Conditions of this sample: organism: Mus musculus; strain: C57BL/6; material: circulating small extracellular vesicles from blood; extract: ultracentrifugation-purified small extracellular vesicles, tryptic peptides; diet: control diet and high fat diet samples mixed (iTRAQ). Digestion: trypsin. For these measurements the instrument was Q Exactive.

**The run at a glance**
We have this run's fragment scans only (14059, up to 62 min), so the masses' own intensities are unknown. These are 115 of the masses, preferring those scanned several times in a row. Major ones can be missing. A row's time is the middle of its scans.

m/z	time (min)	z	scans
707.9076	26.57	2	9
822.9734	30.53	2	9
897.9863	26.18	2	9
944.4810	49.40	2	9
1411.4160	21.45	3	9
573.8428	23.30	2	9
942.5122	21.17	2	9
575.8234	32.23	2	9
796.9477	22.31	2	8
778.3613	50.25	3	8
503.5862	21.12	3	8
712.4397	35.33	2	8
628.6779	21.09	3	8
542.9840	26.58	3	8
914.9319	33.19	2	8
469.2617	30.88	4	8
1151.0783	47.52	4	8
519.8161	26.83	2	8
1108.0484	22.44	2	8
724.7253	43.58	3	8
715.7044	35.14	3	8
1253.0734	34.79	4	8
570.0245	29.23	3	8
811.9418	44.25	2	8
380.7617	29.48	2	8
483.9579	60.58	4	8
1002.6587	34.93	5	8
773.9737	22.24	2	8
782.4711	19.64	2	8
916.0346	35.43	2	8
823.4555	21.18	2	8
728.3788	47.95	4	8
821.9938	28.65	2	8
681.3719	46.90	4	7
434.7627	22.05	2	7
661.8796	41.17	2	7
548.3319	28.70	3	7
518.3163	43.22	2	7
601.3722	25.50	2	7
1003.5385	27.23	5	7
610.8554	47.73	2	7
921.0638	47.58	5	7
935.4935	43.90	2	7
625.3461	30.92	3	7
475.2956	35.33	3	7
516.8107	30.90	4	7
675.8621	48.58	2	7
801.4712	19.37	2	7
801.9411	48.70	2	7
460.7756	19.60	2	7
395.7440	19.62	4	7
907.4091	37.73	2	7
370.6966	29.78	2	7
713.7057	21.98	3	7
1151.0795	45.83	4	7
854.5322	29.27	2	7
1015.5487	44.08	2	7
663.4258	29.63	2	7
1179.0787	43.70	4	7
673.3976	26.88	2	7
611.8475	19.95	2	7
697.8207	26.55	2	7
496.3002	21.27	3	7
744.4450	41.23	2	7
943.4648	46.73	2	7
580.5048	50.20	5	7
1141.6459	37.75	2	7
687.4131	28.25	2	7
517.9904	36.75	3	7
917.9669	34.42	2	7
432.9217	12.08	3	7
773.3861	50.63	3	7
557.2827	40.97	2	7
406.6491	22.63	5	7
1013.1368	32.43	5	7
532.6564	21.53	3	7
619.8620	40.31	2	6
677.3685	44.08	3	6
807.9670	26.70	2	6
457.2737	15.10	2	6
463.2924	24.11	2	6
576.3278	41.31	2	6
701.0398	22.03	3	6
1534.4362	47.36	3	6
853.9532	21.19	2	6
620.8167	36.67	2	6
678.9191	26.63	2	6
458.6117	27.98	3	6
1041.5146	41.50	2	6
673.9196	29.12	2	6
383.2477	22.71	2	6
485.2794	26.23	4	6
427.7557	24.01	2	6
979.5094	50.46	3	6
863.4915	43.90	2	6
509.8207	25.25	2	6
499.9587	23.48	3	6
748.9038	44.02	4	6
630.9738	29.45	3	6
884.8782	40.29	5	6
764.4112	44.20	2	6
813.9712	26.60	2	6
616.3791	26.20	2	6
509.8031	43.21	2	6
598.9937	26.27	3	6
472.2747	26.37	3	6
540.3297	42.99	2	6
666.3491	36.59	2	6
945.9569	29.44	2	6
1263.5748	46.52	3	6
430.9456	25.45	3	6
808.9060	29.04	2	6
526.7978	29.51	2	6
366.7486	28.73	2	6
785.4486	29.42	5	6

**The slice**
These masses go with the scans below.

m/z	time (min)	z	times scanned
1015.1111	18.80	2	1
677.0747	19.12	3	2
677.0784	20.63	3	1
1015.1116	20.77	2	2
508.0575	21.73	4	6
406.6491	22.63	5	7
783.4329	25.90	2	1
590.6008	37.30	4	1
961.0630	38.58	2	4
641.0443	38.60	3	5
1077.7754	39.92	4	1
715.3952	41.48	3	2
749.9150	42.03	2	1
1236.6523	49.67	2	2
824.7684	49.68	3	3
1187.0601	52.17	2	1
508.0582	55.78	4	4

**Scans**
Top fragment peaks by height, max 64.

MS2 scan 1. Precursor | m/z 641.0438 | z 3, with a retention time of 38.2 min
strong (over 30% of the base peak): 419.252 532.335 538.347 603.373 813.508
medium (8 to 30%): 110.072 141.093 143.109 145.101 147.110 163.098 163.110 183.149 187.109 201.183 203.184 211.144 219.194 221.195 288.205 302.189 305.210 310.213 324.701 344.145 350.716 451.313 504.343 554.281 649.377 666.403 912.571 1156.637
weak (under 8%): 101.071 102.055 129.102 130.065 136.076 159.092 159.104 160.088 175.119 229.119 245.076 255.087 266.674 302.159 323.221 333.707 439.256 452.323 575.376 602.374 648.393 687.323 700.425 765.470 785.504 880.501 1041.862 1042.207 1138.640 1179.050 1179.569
Interpretation: [+304.2054]-NLAPLVEDVQSK[+304.2054]
P(correct): 0.99
Ions assigned: y1 at 451.313; y2 at 538.347; y3 at 666.403; y3(2+) at 333.707; y4 at 765.470; y5 at 880.501; b1 at 419.252; b2 at 532.335; b3 at 603.373; b4 at 700.425; b5 at 813.508; b6 at 912.571; b8 at 1156.637; y3-H2O at 648.393; y3-NH3 at 649.377; y3-H2O(2+) at 324.701; b8-H2O at 1138.640; a2 at 504.343; a3 at 575.376; int(PL-CO) at 183.149; int(PL) at 211.144; int(ED) at 245.076; int(PLV) at 310.213; int(VED) at 344.145; int(PLVED) at 554.281; imm. Q at 101.071; imm. E at 102.055; cleaved tag at 305.210

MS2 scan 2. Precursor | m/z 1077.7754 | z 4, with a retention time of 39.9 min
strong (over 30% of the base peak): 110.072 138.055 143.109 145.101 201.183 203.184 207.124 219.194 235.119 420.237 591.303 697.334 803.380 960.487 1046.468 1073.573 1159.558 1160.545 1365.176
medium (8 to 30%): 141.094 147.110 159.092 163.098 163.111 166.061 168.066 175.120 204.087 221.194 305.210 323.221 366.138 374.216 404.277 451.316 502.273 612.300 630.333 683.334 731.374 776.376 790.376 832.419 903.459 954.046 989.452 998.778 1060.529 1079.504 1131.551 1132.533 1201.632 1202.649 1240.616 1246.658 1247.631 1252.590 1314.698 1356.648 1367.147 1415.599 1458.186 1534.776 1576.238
Interpretation: [+304.2054]-N[+0.9840]GNPN[+0.9840]GEGLPHWPEYDEK[+304.2054]EGYLQIGATTQQAQR
P(correct): 0.98
Ions assigned: y1 at 175.120; y3 at 374.216; y4 at 502.273; y5 at 630.333; y6 at 731.374; y7 at 832.419; y8 at 903.459; y9 at 960.487; y10 at 1073.573; y11 at 1201.632; y12 at 1314.698; y14 at 1534.776; y21(2+) at 1365.176; b1 at 420.237; b3 at 591.303; b5 at 803.380; b7 at 989.452; b8 at 1046.468; b9 at 1159.558; b11(2+) at 697.334; b12(2+) at 790.376; y21-NH3(2+) at 1356.648; a9 at 1131.551; int(PH-CO) at 207.124; int(PH) at 235.119; imm. H at 110.072; imm. W at 159.092; cleaved tag at 305.210

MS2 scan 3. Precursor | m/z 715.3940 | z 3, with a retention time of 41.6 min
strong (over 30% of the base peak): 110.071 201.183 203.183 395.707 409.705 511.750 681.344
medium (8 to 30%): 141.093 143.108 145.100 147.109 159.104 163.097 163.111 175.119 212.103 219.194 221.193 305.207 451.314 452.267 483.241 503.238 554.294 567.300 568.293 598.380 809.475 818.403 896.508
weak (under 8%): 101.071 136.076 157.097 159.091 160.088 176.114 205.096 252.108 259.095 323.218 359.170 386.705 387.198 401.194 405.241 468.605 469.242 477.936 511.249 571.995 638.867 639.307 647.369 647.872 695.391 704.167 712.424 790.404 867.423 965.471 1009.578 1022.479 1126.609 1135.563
Interpretation: [+304.2054]-FDNHFGLISPNFK[+304.2054]
P(correct): 0.99
Ions assigned: y1 at 451.314; y2 at 598.380; y3 at 712.424; y4 at 809.475; y4(2+) at 405.241; y5 at 896.508; b2 at 567.300; b3 at 681.344; b4 at 818.403; b4(2+) at 409.705; b5 at 965.471; b5(2+) at 483.241; b6(2+) at 511.750; b7(2+) at 568.293; y3-NH3 at 695.391; b4-NH3(2+) at 401.194; b6-NH3(2+) at 503.238; a4 at 790.404; int(FG) at 205.096; int(PN) at 212.103; int(NH) at 252.108; int(PNF) at 359.170; imm. H at 110.071

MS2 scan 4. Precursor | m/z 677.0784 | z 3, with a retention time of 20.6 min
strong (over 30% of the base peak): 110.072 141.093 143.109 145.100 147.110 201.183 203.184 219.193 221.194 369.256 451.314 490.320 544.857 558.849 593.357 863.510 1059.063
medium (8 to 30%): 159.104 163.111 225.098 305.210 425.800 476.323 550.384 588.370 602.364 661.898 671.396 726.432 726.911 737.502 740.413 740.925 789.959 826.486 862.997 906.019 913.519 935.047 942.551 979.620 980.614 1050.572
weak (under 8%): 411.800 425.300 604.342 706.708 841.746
Interpretation: [+304.2054]-K[+304.2054]IEHSFEVK[+304.2054]
P(correct): 0.99
Ions assigned: y1 at 451.314; y2 at 550.384; y4 at 826.486; y5 at 913.519; y6 at 1050.572; b1 at 737.502; b1(2+) at 369.256; b2(2+) at 425.800; b3 at 979.620; b3(2+) at 490.320; b4(2+) at 558.849; b5(2+) at 602.364; b7(2+) at 740.413; b8(2+) at 789.959; b5-H2O(2+) at 593.357; prec-NH3(3+) at 671.396; imm. H at 110.072; cleaved tag at 305.210

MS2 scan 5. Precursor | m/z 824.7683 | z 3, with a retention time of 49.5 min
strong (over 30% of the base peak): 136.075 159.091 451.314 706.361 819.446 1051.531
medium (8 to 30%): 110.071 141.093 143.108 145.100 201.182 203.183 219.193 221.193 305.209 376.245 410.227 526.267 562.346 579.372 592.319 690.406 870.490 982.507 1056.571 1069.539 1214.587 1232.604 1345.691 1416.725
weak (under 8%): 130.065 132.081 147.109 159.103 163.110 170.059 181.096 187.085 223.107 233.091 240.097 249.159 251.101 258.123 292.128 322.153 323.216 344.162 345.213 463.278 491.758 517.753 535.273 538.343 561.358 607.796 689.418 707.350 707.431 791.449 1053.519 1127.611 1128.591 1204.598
Interpretation: [+304.2054]-ASENIYSYLAWYQQK[+304.2054]
P(correct): 0.99
Ions assigned: y1 at 451.314; y2 at 579.372; y3 at 707.431; y4 at 870.490; y5 at 1056.571; y6 at 1127.611; b1 at 376.245; b2 at 463.278; b3 at 592.319; b4 at 706.361; b5 at 819.446; b6 at 982.507; b7 at 1069.539; b8 at 1232.604; b9 at 1345.691; b10 at 1416.725; y2-H2O at 561.358; y2-NH3 at 562.346; y3-H2O at 689.418; y3-NH3 at 690.406; b7-H2O at 1051.531; b8-H2O at 1214.587; a5 at 791.449; int(YS-CO) at 223.107; int(YS-H2O) at 233.091; int(YS) at 251.101; int(AW) at 258.123; int(YQ) at 292.128; imm. Y at 136.075; imm. W at 159.091; cleaved tag at 305.209

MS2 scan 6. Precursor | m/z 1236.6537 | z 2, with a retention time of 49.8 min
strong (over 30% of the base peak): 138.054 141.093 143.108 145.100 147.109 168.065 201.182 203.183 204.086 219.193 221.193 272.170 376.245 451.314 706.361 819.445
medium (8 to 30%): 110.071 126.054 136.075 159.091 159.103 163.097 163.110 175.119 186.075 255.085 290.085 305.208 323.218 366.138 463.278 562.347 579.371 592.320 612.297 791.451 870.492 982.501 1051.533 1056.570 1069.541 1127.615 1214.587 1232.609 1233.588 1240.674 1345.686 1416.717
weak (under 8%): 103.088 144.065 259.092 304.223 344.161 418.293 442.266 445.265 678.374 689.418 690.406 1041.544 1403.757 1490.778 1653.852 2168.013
Same neutral mass as scan 5, in a different charge state and at about the same time. Shared peaks include that scan's b8, b9, b10, y1, y2, y4, y5 and y6.
Interpretation: [+304.2054]-ASENIYSYLAWYQQK[+304.2054]
P(correct): 0.99
Ions assigned: y1 at 451.314; y2 at 579.371; y4 at 870.492; y5 at 1056.570; y6 at 1127.615; y7 at 1240.674; y8 at 1403.757; y9 at 1490.778; y10 at 1653.852; b1 at 376.245; b2 at 463.278; b3 at 592.320; b4 at 706.361; b5 at 819.445; b6 at 982.501; b7 at 1069.541; b8 at 1232.609; b9 at 1345.686; b10 at 1416.717; y2-NH3 at 562.347; y3-H2O at 689.418; y3-NH3 at 690.406; b2-H2O at 445.265; b7-H2O at 1051.533; b8-H2O at 1214.587; a5 at 791.451; a7 at 1041.544; imm. Y at 136.075; imm. W at 159.091; cleaved tag at 305.208

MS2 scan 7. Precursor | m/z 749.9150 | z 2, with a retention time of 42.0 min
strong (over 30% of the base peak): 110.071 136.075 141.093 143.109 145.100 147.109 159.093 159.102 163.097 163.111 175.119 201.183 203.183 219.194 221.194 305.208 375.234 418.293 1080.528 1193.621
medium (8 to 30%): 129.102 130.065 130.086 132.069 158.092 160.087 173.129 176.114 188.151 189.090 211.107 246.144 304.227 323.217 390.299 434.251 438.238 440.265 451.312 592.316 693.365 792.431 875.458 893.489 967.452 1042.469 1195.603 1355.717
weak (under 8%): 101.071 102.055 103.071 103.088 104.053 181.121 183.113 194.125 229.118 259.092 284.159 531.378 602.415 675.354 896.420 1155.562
Interpretation: [+304.2054]-LIASMTSDSLR picked at isotope +1
P(correct): 0.99
Ions assigned: y1 at 175.119; y3 at 375.234; y8 at 896.420; y9 at 967.452; y10 at 1080.528; b1 at 418.293; b2 at 531.378; b3 at 602.415; y1-NH3 at 158.092; a1 at 390.299; imm. M at 104.053

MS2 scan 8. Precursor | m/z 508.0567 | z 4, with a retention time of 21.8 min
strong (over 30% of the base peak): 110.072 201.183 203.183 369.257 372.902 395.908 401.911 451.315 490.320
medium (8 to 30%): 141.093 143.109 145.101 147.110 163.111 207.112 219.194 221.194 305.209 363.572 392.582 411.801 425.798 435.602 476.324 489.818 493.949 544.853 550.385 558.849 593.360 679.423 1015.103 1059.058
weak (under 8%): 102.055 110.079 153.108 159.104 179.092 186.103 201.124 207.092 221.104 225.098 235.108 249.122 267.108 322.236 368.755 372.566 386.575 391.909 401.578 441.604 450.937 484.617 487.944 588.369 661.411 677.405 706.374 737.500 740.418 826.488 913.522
Same neutral mass as scan 4, in a different charge state. The peaks in common include scan 4's b2(2+), b3(2+), b4(2+), b7(2+), y1, y2, y4 and y5.
Interpretation: [+304.2054]-K[+304.2054]IEHSFEVK[+304.2054]
P(correct): 0.90
Ions assigned: y1 at 451.315; y2 at 550.385; y3 at 679.423; y4 at 826.488; y5 at 913.522; b1 at 737.500; b1(2+) at 369.257; b2(2+) at 425.798; b3(2+) at 490.320; b4(2+) at 558.849; b4(3+) at 372.902; b5(3+) at 401.911; b6(3+) at 450.937; b7(2+) at 740.418; b7(3+) at 493.949; y3-H2O at 661.411; b5-H2O(2+) at 593.360; prec(2+) at 1015.103; int(SF-CO) at 207.112; int(HS) at 225.098; int(SF) at 235.108; int(EH) at 267.108; imm. E at 102.055; imm. H at 110.072; cleaved tag at 305.209

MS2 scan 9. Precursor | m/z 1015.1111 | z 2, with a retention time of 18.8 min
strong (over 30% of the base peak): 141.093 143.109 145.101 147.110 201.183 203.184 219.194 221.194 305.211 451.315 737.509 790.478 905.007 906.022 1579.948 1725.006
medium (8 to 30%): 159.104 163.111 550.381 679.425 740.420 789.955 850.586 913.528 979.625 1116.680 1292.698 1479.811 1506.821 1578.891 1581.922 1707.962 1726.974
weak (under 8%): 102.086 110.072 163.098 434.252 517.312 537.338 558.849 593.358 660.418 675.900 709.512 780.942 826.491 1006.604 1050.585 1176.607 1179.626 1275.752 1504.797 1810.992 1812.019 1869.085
The same neutral mass as scan 4, at another charge, but 2 min earlier. Shared peaks include scan 4's b4(2+), b7(2+), b8(2+), y1, y2, y4, y5 and y6.
Interpretation: [+304.2054]-K[+304.2054]IEHSFEVK[+304.2054]
P(correct): 0.99
Ions assigned: y1 at 451.315; y2 at 550.381; y3 at 679.425; y4 at 826.491; y5 at 913.528; y6 at 1050.585; y7 at 1179.626; y8 at 1292.698; b1 at 737.509; b2 at 850.586; b3 at 979.625; b4 at 1116.680; b4(2+) at 558.849; b6(2+) at 675.900; b7 at 1479.811; b7(2+) at 740.420; b8 at 1578.891; b8(2+) at 789.955; b5-H2O(2+) at 593.358; b8-H2O(2+) at 780.942; a1 at 709.512; prec-NH3(2+) at 1006.604; imm. H at 110.072; cleaved tag at 305.211

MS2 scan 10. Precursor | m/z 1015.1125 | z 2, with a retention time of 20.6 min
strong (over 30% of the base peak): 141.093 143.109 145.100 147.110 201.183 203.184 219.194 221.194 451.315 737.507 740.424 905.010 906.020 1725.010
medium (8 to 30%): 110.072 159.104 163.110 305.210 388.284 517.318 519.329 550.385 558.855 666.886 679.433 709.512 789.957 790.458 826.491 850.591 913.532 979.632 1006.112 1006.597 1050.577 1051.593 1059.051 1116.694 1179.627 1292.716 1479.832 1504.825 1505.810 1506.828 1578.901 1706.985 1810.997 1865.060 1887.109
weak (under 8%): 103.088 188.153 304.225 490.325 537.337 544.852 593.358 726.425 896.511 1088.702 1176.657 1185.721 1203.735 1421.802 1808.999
Same precursor as scan 9, but 2 min later. The peaks in common include scan 9's y1, y2, y3, y4, y5, y6, y7 and y8.
Interpretation: [+304.2054]-K[+304.2054]IEHSFEVK[+304.2054]
P(correct): 0.99
Ions assigned: y1 at 451.315; y2 at 550.385; y3 at 679.433; y4 at 826.491; y5 at 913.532; y6 at 1050.577; y7 at 1179.627; y8 at 1292.716; b1 at 737.507; b2 at 850.591; b3 at 979.632; b4 at 1116.694; b4(2+) at 558.855; b5 at 1203.735; b7 at 1479.832; b7(2+) at 740.424; b8 at 1578.901; b8(2+) at 789.957; y5-NH3 at 896.511; b5-H2O at 1185.721; b5-H2O(2+) at 593.358; b6-H2O(2+) at 666.886; a1 at 709.512; a4 at 1088.702; prec-H2O(2+) at 1006.112; prec-NH3(2+) at 1006.597; imm. H at 110.072; cleaved tag at 305.210; b8(2+)+i at 790.458

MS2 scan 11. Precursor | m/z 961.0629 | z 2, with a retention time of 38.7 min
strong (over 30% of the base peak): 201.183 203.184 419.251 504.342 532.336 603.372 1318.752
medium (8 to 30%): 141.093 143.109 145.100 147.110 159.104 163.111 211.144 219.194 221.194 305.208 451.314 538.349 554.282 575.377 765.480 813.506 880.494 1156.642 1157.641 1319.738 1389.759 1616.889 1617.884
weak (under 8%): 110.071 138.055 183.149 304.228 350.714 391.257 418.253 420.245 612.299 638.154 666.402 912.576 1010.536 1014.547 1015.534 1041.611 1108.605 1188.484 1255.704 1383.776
The same neutral mass as scan 1, in a different charge state and at about the same time. The peaks in common include scan 1's b5, b6, b8, y1, y2, y3, y4 and y5.
Interpretation: [+304.2054]-NLAPLVEDVQSK[+304.2054]
P(correct): 0.99
Ions assigned: y1 at 451.314; y2 at 538.349; y3 at 666.402; y4 at 765.480; y5 at 880.494; y7 at 1108.605; y9 at 1318.752; y10 at 1389.759; b1 at 419.251; b2 at 532.336; b3 at 603.372; b5 at 813.506; b6 at 912.576; b7 at 1041.611; b8 at 1156.642; b9 at 1255.704; b10 at 1383.776; a1 at 391.257; a2 at 504.342; a3 at 575.377; int(PL-CO) at 183.149; int(PL) at 211.144; cleaved tag at 305.208; b8+i at 1157.641

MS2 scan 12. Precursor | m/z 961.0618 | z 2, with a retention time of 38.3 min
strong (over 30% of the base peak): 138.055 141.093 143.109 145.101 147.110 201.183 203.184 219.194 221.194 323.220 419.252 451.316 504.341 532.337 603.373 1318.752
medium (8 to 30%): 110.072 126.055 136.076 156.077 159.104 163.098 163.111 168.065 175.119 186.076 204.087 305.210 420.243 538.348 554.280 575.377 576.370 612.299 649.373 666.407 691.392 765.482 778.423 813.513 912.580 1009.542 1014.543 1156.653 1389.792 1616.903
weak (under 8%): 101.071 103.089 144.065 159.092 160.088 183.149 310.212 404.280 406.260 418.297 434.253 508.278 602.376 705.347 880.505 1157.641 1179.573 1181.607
Same neutral mass as scan 1, in a different charge state and at about the same time. Recurring here: that scan's b5, b6, b8, y1, y2, y3, y4 and y5.
Interpretation: [+304.2054]-NLAPLVEDVQSK[+304.2054]
P(correct): 0.99
Ions assigned: y1 at 451.316; y2 at 538.348; y3 at 666.407; y4 at 765.482; y5 at 880.505; y6 at 1009.542; y9 at 1318.752; y10 at 1389.792; b1 at 419.252; b2 at 532.337; b3 at 603.373; b5 at 813.513; b6 at 912.580; b8 at 1156.653; y3-NH3 at 649.373; a2 at 504.341; a3 at 575.377; int(PLV) at 310.212; int(PLVED) at 554.280; imm. Q at 101.071; cleaved tag at 305.210

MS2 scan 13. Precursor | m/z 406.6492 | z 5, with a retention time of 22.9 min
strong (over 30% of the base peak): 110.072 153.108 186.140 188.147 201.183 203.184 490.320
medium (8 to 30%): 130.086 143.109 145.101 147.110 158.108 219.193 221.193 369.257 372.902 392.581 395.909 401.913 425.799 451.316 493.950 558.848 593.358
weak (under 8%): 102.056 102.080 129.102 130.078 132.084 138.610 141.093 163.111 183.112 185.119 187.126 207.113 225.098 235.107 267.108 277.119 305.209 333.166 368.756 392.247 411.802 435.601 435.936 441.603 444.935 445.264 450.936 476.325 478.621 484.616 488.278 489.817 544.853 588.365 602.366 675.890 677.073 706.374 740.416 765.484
Same neutral mass as scan 10, at another charge, but 2 min later. Recurring here: that scan's b4(2+), b7(2+) and y1.
Interpretation: [+304.2054]-K[+304.2054]IEHSFEVK[+304.2054]
P(correct): 0.99
Ions assigned: y1 at 451.316; b1(2+) at 369.257; b2(2+) at 425.799; b3(2+) at 490.320; b4(2+) at 558.848; b4(3+) at 372.902; b5(2+) at 602.366; b5(3+) at 401.913; b6(2+) at 675.890; b6(3+) at 450.936; b7(2+) at 740.416; b7(3+) at 493.950; b5-H2O(2+) at 593.358; prec(3+) at 677.073; imm. E at 102.056; imm. H at 110.072; cleaved tag at 305.209

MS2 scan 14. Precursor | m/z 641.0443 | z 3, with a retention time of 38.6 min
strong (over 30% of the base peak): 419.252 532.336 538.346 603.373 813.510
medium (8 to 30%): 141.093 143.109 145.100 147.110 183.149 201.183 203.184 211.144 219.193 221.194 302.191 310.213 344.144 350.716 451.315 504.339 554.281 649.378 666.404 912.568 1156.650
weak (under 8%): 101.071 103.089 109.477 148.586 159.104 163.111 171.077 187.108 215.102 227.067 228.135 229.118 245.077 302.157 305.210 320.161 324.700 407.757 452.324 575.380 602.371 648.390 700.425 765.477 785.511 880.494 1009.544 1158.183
The same neutral mass as scan 11, at another charge and at about the same time. Recurring here: scan 11's b5, b6, b8, y1, y2, y3, y4 and y5.
Interpretation: [+304.2054]-NLAPLVEDVQSK[+304.2054]
P(correct): 0.99
Ions assigned: y1 at 451.315; y2 at 538.346; y3 at 666.404; y4 at 765.477; y5 at 880.494; y6 at 1009.544; b1 at 419.252; b2 at 532.336; b3 at 603.373; b4 at 700.425; b5 at 813.510; b6 at 912.568; b8 at 1156.650; y3-H2O at 648.390; y3-NH3 at 649.378; y3-H2O(2+) at 324.700; a2 at 504.339; a3 at 575.380; a5 at 785.511; int(PL-CO) at 183.149; int(DV-CO) at 187.108; int(PL) at 211.144; int(DV) at 215.102; int(ED-H2O) at 227.067; int(VQ) at 228.135; int(VE) at 229.118; int(ED) at 245.077; int(PLV) at 310.213; int(VED) at 344.144; int(PLVED) at 554.281; imm. Q at 101.071; cleaved tag at 305.210

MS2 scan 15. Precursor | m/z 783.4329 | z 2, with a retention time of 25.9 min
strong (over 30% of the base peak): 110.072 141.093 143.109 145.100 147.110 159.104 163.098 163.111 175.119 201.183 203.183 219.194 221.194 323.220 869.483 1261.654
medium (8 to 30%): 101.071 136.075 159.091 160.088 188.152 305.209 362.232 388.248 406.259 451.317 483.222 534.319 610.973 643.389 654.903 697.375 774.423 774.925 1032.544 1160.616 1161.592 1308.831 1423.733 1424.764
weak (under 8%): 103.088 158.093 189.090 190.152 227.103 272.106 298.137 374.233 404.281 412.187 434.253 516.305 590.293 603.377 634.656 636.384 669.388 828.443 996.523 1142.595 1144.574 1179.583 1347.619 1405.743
Interpretation: [+304.2054]-TQYPEANALVR
P(correct): 0.99
Ions assigned: y1 at 175.119; y6 at 643.389; y8 at 869.483; y9 at 1032.544; y10 at 1160.616; b1 at 406.259; b2 at 534.319; b3 at 697.375; b8 at 1179.583; y1-NH3 at 158.093; y10-H2O at 1142.595; b2-H2O at 516.305; b8-H2O at 1161.592; a3 at 669.388; prec-H2O(2+) at 774.423; prec-NH3(2+) at 774.925; int(PEA) at 298.137; int(PEANA) at 483.222; imm. Q at 101.071; imm. Y at 136.075

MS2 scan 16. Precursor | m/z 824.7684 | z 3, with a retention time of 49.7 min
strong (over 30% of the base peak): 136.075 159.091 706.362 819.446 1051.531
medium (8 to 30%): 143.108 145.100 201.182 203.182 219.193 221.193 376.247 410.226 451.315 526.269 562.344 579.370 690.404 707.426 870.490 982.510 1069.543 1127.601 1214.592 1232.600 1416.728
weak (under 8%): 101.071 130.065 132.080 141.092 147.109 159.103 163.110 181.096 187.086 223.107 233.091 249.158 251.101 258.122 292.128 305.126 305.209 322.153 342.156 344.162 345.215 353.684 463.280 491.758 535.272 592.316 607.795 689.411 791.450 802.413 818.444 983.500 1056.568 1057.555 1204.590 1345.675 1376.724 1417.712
Same precursor as scan 5 and at about the same time. Shared peaks include that scan's b9, b10, y1, y2, y3, y4, y5 and y6.
Interpretation: [+304.2054]-ASENIYSYLAWYQQK[+304.2054]
P(correct): 0.99
Ions assigned: y1 at 451.315; y2 at 579.370; y3 at 707.426; y4 at 870.490; y5 at 1056.568; y6 at 1127.601; b1 at 376.247; b2 at 463.280; b3 at 592.316; b4 at 706.362; b5 at 819.446; b6 at 982.510; b7 at 1069.543; b8 at 1232.600; b9 at 1345.675; b10 at 1416.728; y2-NH3 at 562.344; y3-NH3 at 690.404; b5-NH3 at 802.413; b7-H2O at 1051.531; b8-H2O at 1214.592; a5 at 791.450; int(YS-CO) at 223.107; int(YS-H2O) at 233.091; int(YS) at 251.101; int(AW) at 258.122; int(YQ) at 292.128; imm. Q at 101.071; imm. Y at 136.075; imm. W at 159.091; cleaved tag at 305.209

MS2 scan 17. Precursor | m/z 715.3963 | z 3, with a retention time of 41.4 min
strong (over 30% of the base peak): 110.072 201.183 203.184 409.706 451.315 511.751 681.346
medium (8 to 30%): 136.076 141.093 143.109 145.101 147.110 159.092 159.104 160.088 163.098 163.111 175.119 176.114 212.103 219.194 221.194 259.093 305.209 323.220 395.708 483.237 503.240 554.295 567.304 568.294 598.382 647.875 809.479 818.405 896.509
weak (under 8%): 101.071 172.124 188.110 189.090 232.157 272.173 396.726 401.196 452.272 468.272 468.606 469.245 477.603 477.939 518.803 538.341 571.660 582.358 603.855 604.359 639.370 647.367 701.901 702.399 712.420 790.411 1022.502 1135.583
Same precursor as scan 3 and at about the same time. Shared peaks include scan 3's b5(2+), b6(2+), b7(2+), y1, y2, y3, y4 and y5.
Interpretation: [+304.2054]-FDNHFGLISPNFK[+304.2054]
P(correct): 0.99
Ions assigned: y1 at 451.315; y2 at 598.382; y3 at 712.420; y4 at 809.479; y5 at 896.509; b2 at 567.304; b3 at 681.346; b4 at 818.405; b4(2+) at 409.706; b5(2+) at 483.237; b6 at 1022.502; b6(2+) at 511.751; b7 at 1135.583; b7(2+) at 568.294; y4-NH3(2+) at 396.726; b4-NH3(2+) at 401.196; b6-NH3(2+) at 503.240; a4 at 790.411; int(PN) at 212.103; imm. H at 110.072; cleaved tag at 305.209

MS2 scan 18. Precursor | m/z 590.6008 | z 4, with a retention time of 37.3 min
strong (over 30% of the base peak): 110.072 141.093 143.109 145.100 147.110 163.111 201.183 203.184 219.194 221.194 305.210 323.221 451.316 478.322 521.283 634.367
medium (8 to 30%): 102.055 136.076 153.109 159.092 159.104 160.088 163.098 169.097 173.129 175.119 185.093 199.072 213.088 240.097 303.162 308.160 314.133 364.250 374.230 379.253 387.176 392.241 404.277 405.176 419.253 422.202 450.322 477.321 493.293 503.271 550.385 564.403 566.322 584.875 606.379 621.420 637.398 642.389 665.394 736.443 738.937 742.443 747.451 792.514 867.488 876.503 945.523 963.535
Interpretation: [+304.2054]-SELLESLN[+0.9840]K[+304.2054]DAVK[+304.2054]
P(correct): 0.99
Ions assigned: y1 at 451.316; y2 at 550.385; y3 at 621.420; y4 at 736.443; y5(2+) at 584.875; y6(2+) at 642.389; y8(2+) at 742.443; b1 at 392.241; b2 at 521.283; b3 at 634.367; b4 at 747.451; b5 at 876.503; b6 at 963.535; b2-H2O at 503.271; b6-H2O at 945.523; a1 at 364.250; a2 at 493.293; a3 at 606.379; imm. E at 102.055; cleaved tag at 305.210

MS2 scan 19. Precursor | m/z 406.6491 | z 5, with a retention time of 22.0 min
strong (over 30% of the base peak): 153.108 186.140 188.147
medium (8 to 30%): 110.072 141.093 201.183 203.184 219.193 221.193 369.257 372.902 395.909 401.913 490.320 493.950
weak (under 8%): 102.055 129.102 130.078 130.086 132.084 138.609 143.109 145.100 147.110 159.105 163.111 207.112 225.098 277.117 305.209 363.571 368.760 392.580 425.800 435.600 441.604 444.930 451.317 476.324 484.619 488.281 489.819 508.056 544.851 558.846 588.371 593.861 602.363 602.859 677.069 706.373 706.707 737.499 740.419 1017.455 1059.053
The same precursor as scan 13. Recurring here: scan 13's b3(2+), b4(2+), b4(3+), b5(2+), b5(3+), b7(2+), b7(3+) and y1.
Interpretation: [+304.2054]-K[+304.2054]IEHSFEVK[+304.2054]
P(correct): 0.99
Ions assigned: y1 at 451.317; b1 at 737.499; b1(2+) at 369.257; b2(2+) at 425.800; b3(2+) at 490.320; b4(2+) at 558.846; b4(3+) at 372.902; b5(2+) at 602.363; b5(3+) at 401.913; b7(2+) at 740.419; b7(3+) at 493.950; prec(4+) at 508.056; prec(3+) at 677.069; imm. E at 102.055; imm. H at 110.072; cleaved tag at 305.209; b5(2+)+i at 602.859

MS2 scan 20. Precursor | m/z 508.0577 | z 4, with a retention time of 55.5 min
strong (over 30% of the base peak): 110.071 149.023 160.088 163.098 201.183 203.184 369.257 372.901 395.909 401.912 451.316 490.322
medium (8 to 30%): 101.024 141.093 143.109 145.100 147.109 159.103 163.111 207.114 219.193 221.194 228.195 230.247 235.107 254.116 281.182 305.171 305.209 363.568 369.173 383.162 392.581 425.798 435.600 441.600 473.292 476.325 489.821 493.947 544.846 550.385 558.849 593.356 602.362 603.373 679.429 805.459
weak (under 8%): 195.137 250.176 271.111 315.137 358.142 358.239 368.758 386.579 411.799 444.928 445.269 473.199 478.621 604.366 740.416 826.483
Same precursor as scan 8, but 34 min later. Shared peaks include that scan's b4(3+), b5(3+), b7(2+), b7(3+), y1, y2, y3 and y4.
Interpretation: [+304.2054]-K[+304.2054]IEHSFEVK[+304.2054]
P(correct): 0.99
Ions assigned: y1 at 451.316; y2 at 550.385; y3 at 679.429; y4 at 826.483; b1(2+) at 369.257; b2(2+) at 425.798; b3(2+) at 490.322; b4(2+) at 558.849; b4(3+) at 372.901; b5(2+) at 602.362; b5(3+) at 401.912; b7(2+) at 740.416; b7(3+) at 493.947; b5-H2O(2+) at 593.356; imm. H at 110.071; cleaved tag at 305.209

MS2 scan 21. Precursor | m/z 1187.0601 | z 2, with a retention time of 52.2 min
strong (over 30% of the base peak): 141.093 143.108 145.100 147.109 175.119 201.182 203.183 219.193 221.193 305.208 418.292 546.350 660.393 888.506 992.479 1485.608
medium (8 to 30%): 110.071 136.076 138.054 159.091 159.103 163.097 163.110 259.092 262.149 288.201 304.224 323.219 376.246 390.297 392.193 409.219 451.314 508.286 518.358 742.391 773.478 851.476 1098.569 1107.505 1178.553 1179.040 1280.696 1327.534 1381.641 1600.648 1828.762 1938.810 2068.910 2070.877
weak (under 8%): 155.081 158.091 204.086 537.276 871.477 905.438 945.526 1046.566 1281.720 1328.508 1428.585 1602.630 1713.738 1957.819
Interpretation: [+304.2054]-LQNLDGTC[+45.9877]ADSYSFVFSR
P(correct): 0.90
Ions assigned: y1 at 175.119; y2 at 262.149; y3 at 409.219; y4 at 508.286; y6 at 742.391; y7 at 905.438; y8 at 992.479; y9 at 1107.505; y10 at 1178.553; y11 at 1327.534; y12 at 1428.585; y13 at 1485.608; y14 at 1600.648; y15 at 1713.738; b1 at 418.292; b2 at 546.350; b3 at 660.393; b4 at 773.478; b5 at 888.506; b6 at 945.526; b7 at 1046.566; b10 at 1381.641; y1-NH3 at 158.091; y3-NH3 at 392.193; y17-NH3 at 1938.810; b5-NH3 at 871.477; a1 at 390.297; a2 at 518.358; imm. Y at 136.076

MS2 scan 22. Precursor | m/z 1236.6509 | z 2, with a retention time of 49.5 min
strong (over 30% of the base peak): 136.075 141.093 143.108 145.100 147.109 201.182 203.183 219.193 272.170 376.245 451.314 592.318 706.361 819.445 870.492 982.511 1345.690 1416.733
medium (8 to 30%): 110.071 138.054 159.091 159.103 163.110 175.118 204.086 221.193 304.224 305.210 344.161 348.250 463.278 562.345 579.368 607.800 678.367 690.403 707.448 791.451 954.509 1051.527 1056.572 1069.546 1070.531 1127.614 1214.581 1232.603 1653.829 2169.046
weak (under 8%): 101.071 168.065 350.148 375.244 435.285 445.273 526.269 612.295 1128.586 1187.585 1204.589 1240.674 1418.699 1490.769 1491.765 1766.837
The same neutral mass as scan 16, in a different charge state and at about the same time. Shared peaks include scan 16's b8, b9, b10, y1, y2, y4, y5 and y6.
Interpretation: [+304.2054]-ASENIYSYLAWYQQK[+304.2054]
P(correct): 0.99
Ions assigned: y1 at 451.314; y2 at 579.368; y4 at 870.492; y5 at 1056.572; y6 at 1127.614; y7 at 1240.674; y9 at 1490.769; y10 at 1653.829; b1 at 376.245; b2 at 463.278; b3 at 592.318; b4 at 706.361; b5 at 819.445; b6 at 982.511; b7 at 1069.546; b8 at 1232.603; b9 at 1345.690; b10 at 1416.733; y2-NH3 at 562.345; y3-NH3 at 690.403; b2-H2O at 445.273; b7-H2O at 1051.527; b8-H2O at 1214.581; a1 at 348.250; a2 at 435.285; a4 at 678.367; a5 at 791.451; a6 at 954.509; int(WY) at 350.148; imm. Q at 101.071; imm. Y at 136.075; imm. W at 159.091; cleaved tag at 305.210; y9+i at 1491.765

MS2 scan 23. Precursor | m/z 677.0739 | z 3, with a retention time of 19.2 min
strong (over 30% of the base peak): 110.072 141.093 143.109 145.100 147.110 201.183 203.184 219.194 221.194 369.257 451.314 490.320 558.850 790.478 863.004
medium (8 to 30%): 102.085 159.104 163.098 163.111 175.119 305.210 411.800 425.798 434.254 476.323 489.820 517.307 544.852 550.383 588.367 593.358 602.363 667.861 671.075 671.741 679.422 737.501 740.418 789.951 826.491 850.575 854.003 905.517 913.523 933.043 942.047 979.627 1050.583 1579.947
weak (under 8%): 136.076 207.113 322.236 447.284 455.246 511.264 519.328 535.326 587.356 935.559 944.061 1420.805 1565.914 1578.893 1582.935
Same neutral mass as scan 20, at another charge, but 36 min earlier. Recurring here: that scan's b3(2+), b4(2+), b5(2+), b7(2+), y1, y2, y3 and y4.
Interpretation: [+304.2054]-K[+304.2054]IEHSFEVK[+304.2054]
P(correct): 0.99
Ions assigned: y1 at 451.314; y2 at 550.383; y3 at 679.422; y4 at 826.491; y5 at 913.523; y6 at 1050.583; b1 at 737.501; b1(2+) at 369.257; b2(2+) at 425.798; b3 at 979.627; b3(2+) at 490.320; b4(2+) at 558.850; b5(2+) at 602.363; b7(2+) at 740.418; b8 at 1578.893; b8(2+) at 789.951; b5-H2O(2+) at 593.358; prec-H2O(3+) at 671.075; imm. H at 110.072; cleaved tag at 305.210

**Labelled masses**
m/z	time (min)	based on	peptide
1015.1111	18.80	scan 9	[+304.2054]-K[+304.2054]IEHSFEVK[+304.2054]
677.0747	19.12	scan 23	[+304.2054]-K[+304.2054]IEHSFEVK[+304.2054]
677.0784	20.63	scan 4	[+304.2054]-K[+304.2054]IEHSFEVK[+304.2054]
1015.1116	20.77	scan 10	[+304.2054]-K[+304.2054]IEHSFEVK[+304.2054]
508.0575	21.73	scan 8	[+304.2054]-K[+304.2054]IEHSFEVK[+304.2054]
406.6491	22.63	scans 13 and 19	[+304.2054]-K[+304.2054]IEHSFEVK[+304.2054]
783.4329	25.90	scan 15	[+304.2054]-TQYPEANALVR
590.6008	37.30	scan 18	[+304.2054]-SELLESLN[+0.9840]K[+304.2054]DAVK[+304.2054]
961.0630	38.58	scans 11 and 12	[+304.2054]-NLAPLVEDVQSK[+304.2054]
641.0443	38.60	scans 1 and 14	[+304.2054]-NLAPLVEDVQSK[+304.2054]
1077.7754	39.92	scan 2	[+304.2054]-N[+0.9840]GNPN[+0.9840]GEGLPHWPEYDEK[+304.2054]EGYLQIGATTQQAQR
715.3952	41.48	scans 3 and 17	[+304.2054]-FDNHFGLISPNFK[+304.2054]
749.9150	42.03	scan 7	[+304.2054]-LIASMTSDSLR picked at isotope +1
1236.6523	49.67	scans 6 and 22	[+304.2054]-ASENIYSYLAWYQQK[+304.2054]
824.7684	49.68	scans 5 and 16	[+304.2054]-ASENIYSYLAWYQQK[+304.2054]
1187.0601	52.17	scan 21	[+304.2054]-LQNLDGTC[+45.9877]ADSYSFVFSR
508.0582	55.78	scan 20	[+304.2054]-K[+304.2054]IEHSFEVK[+304.2054]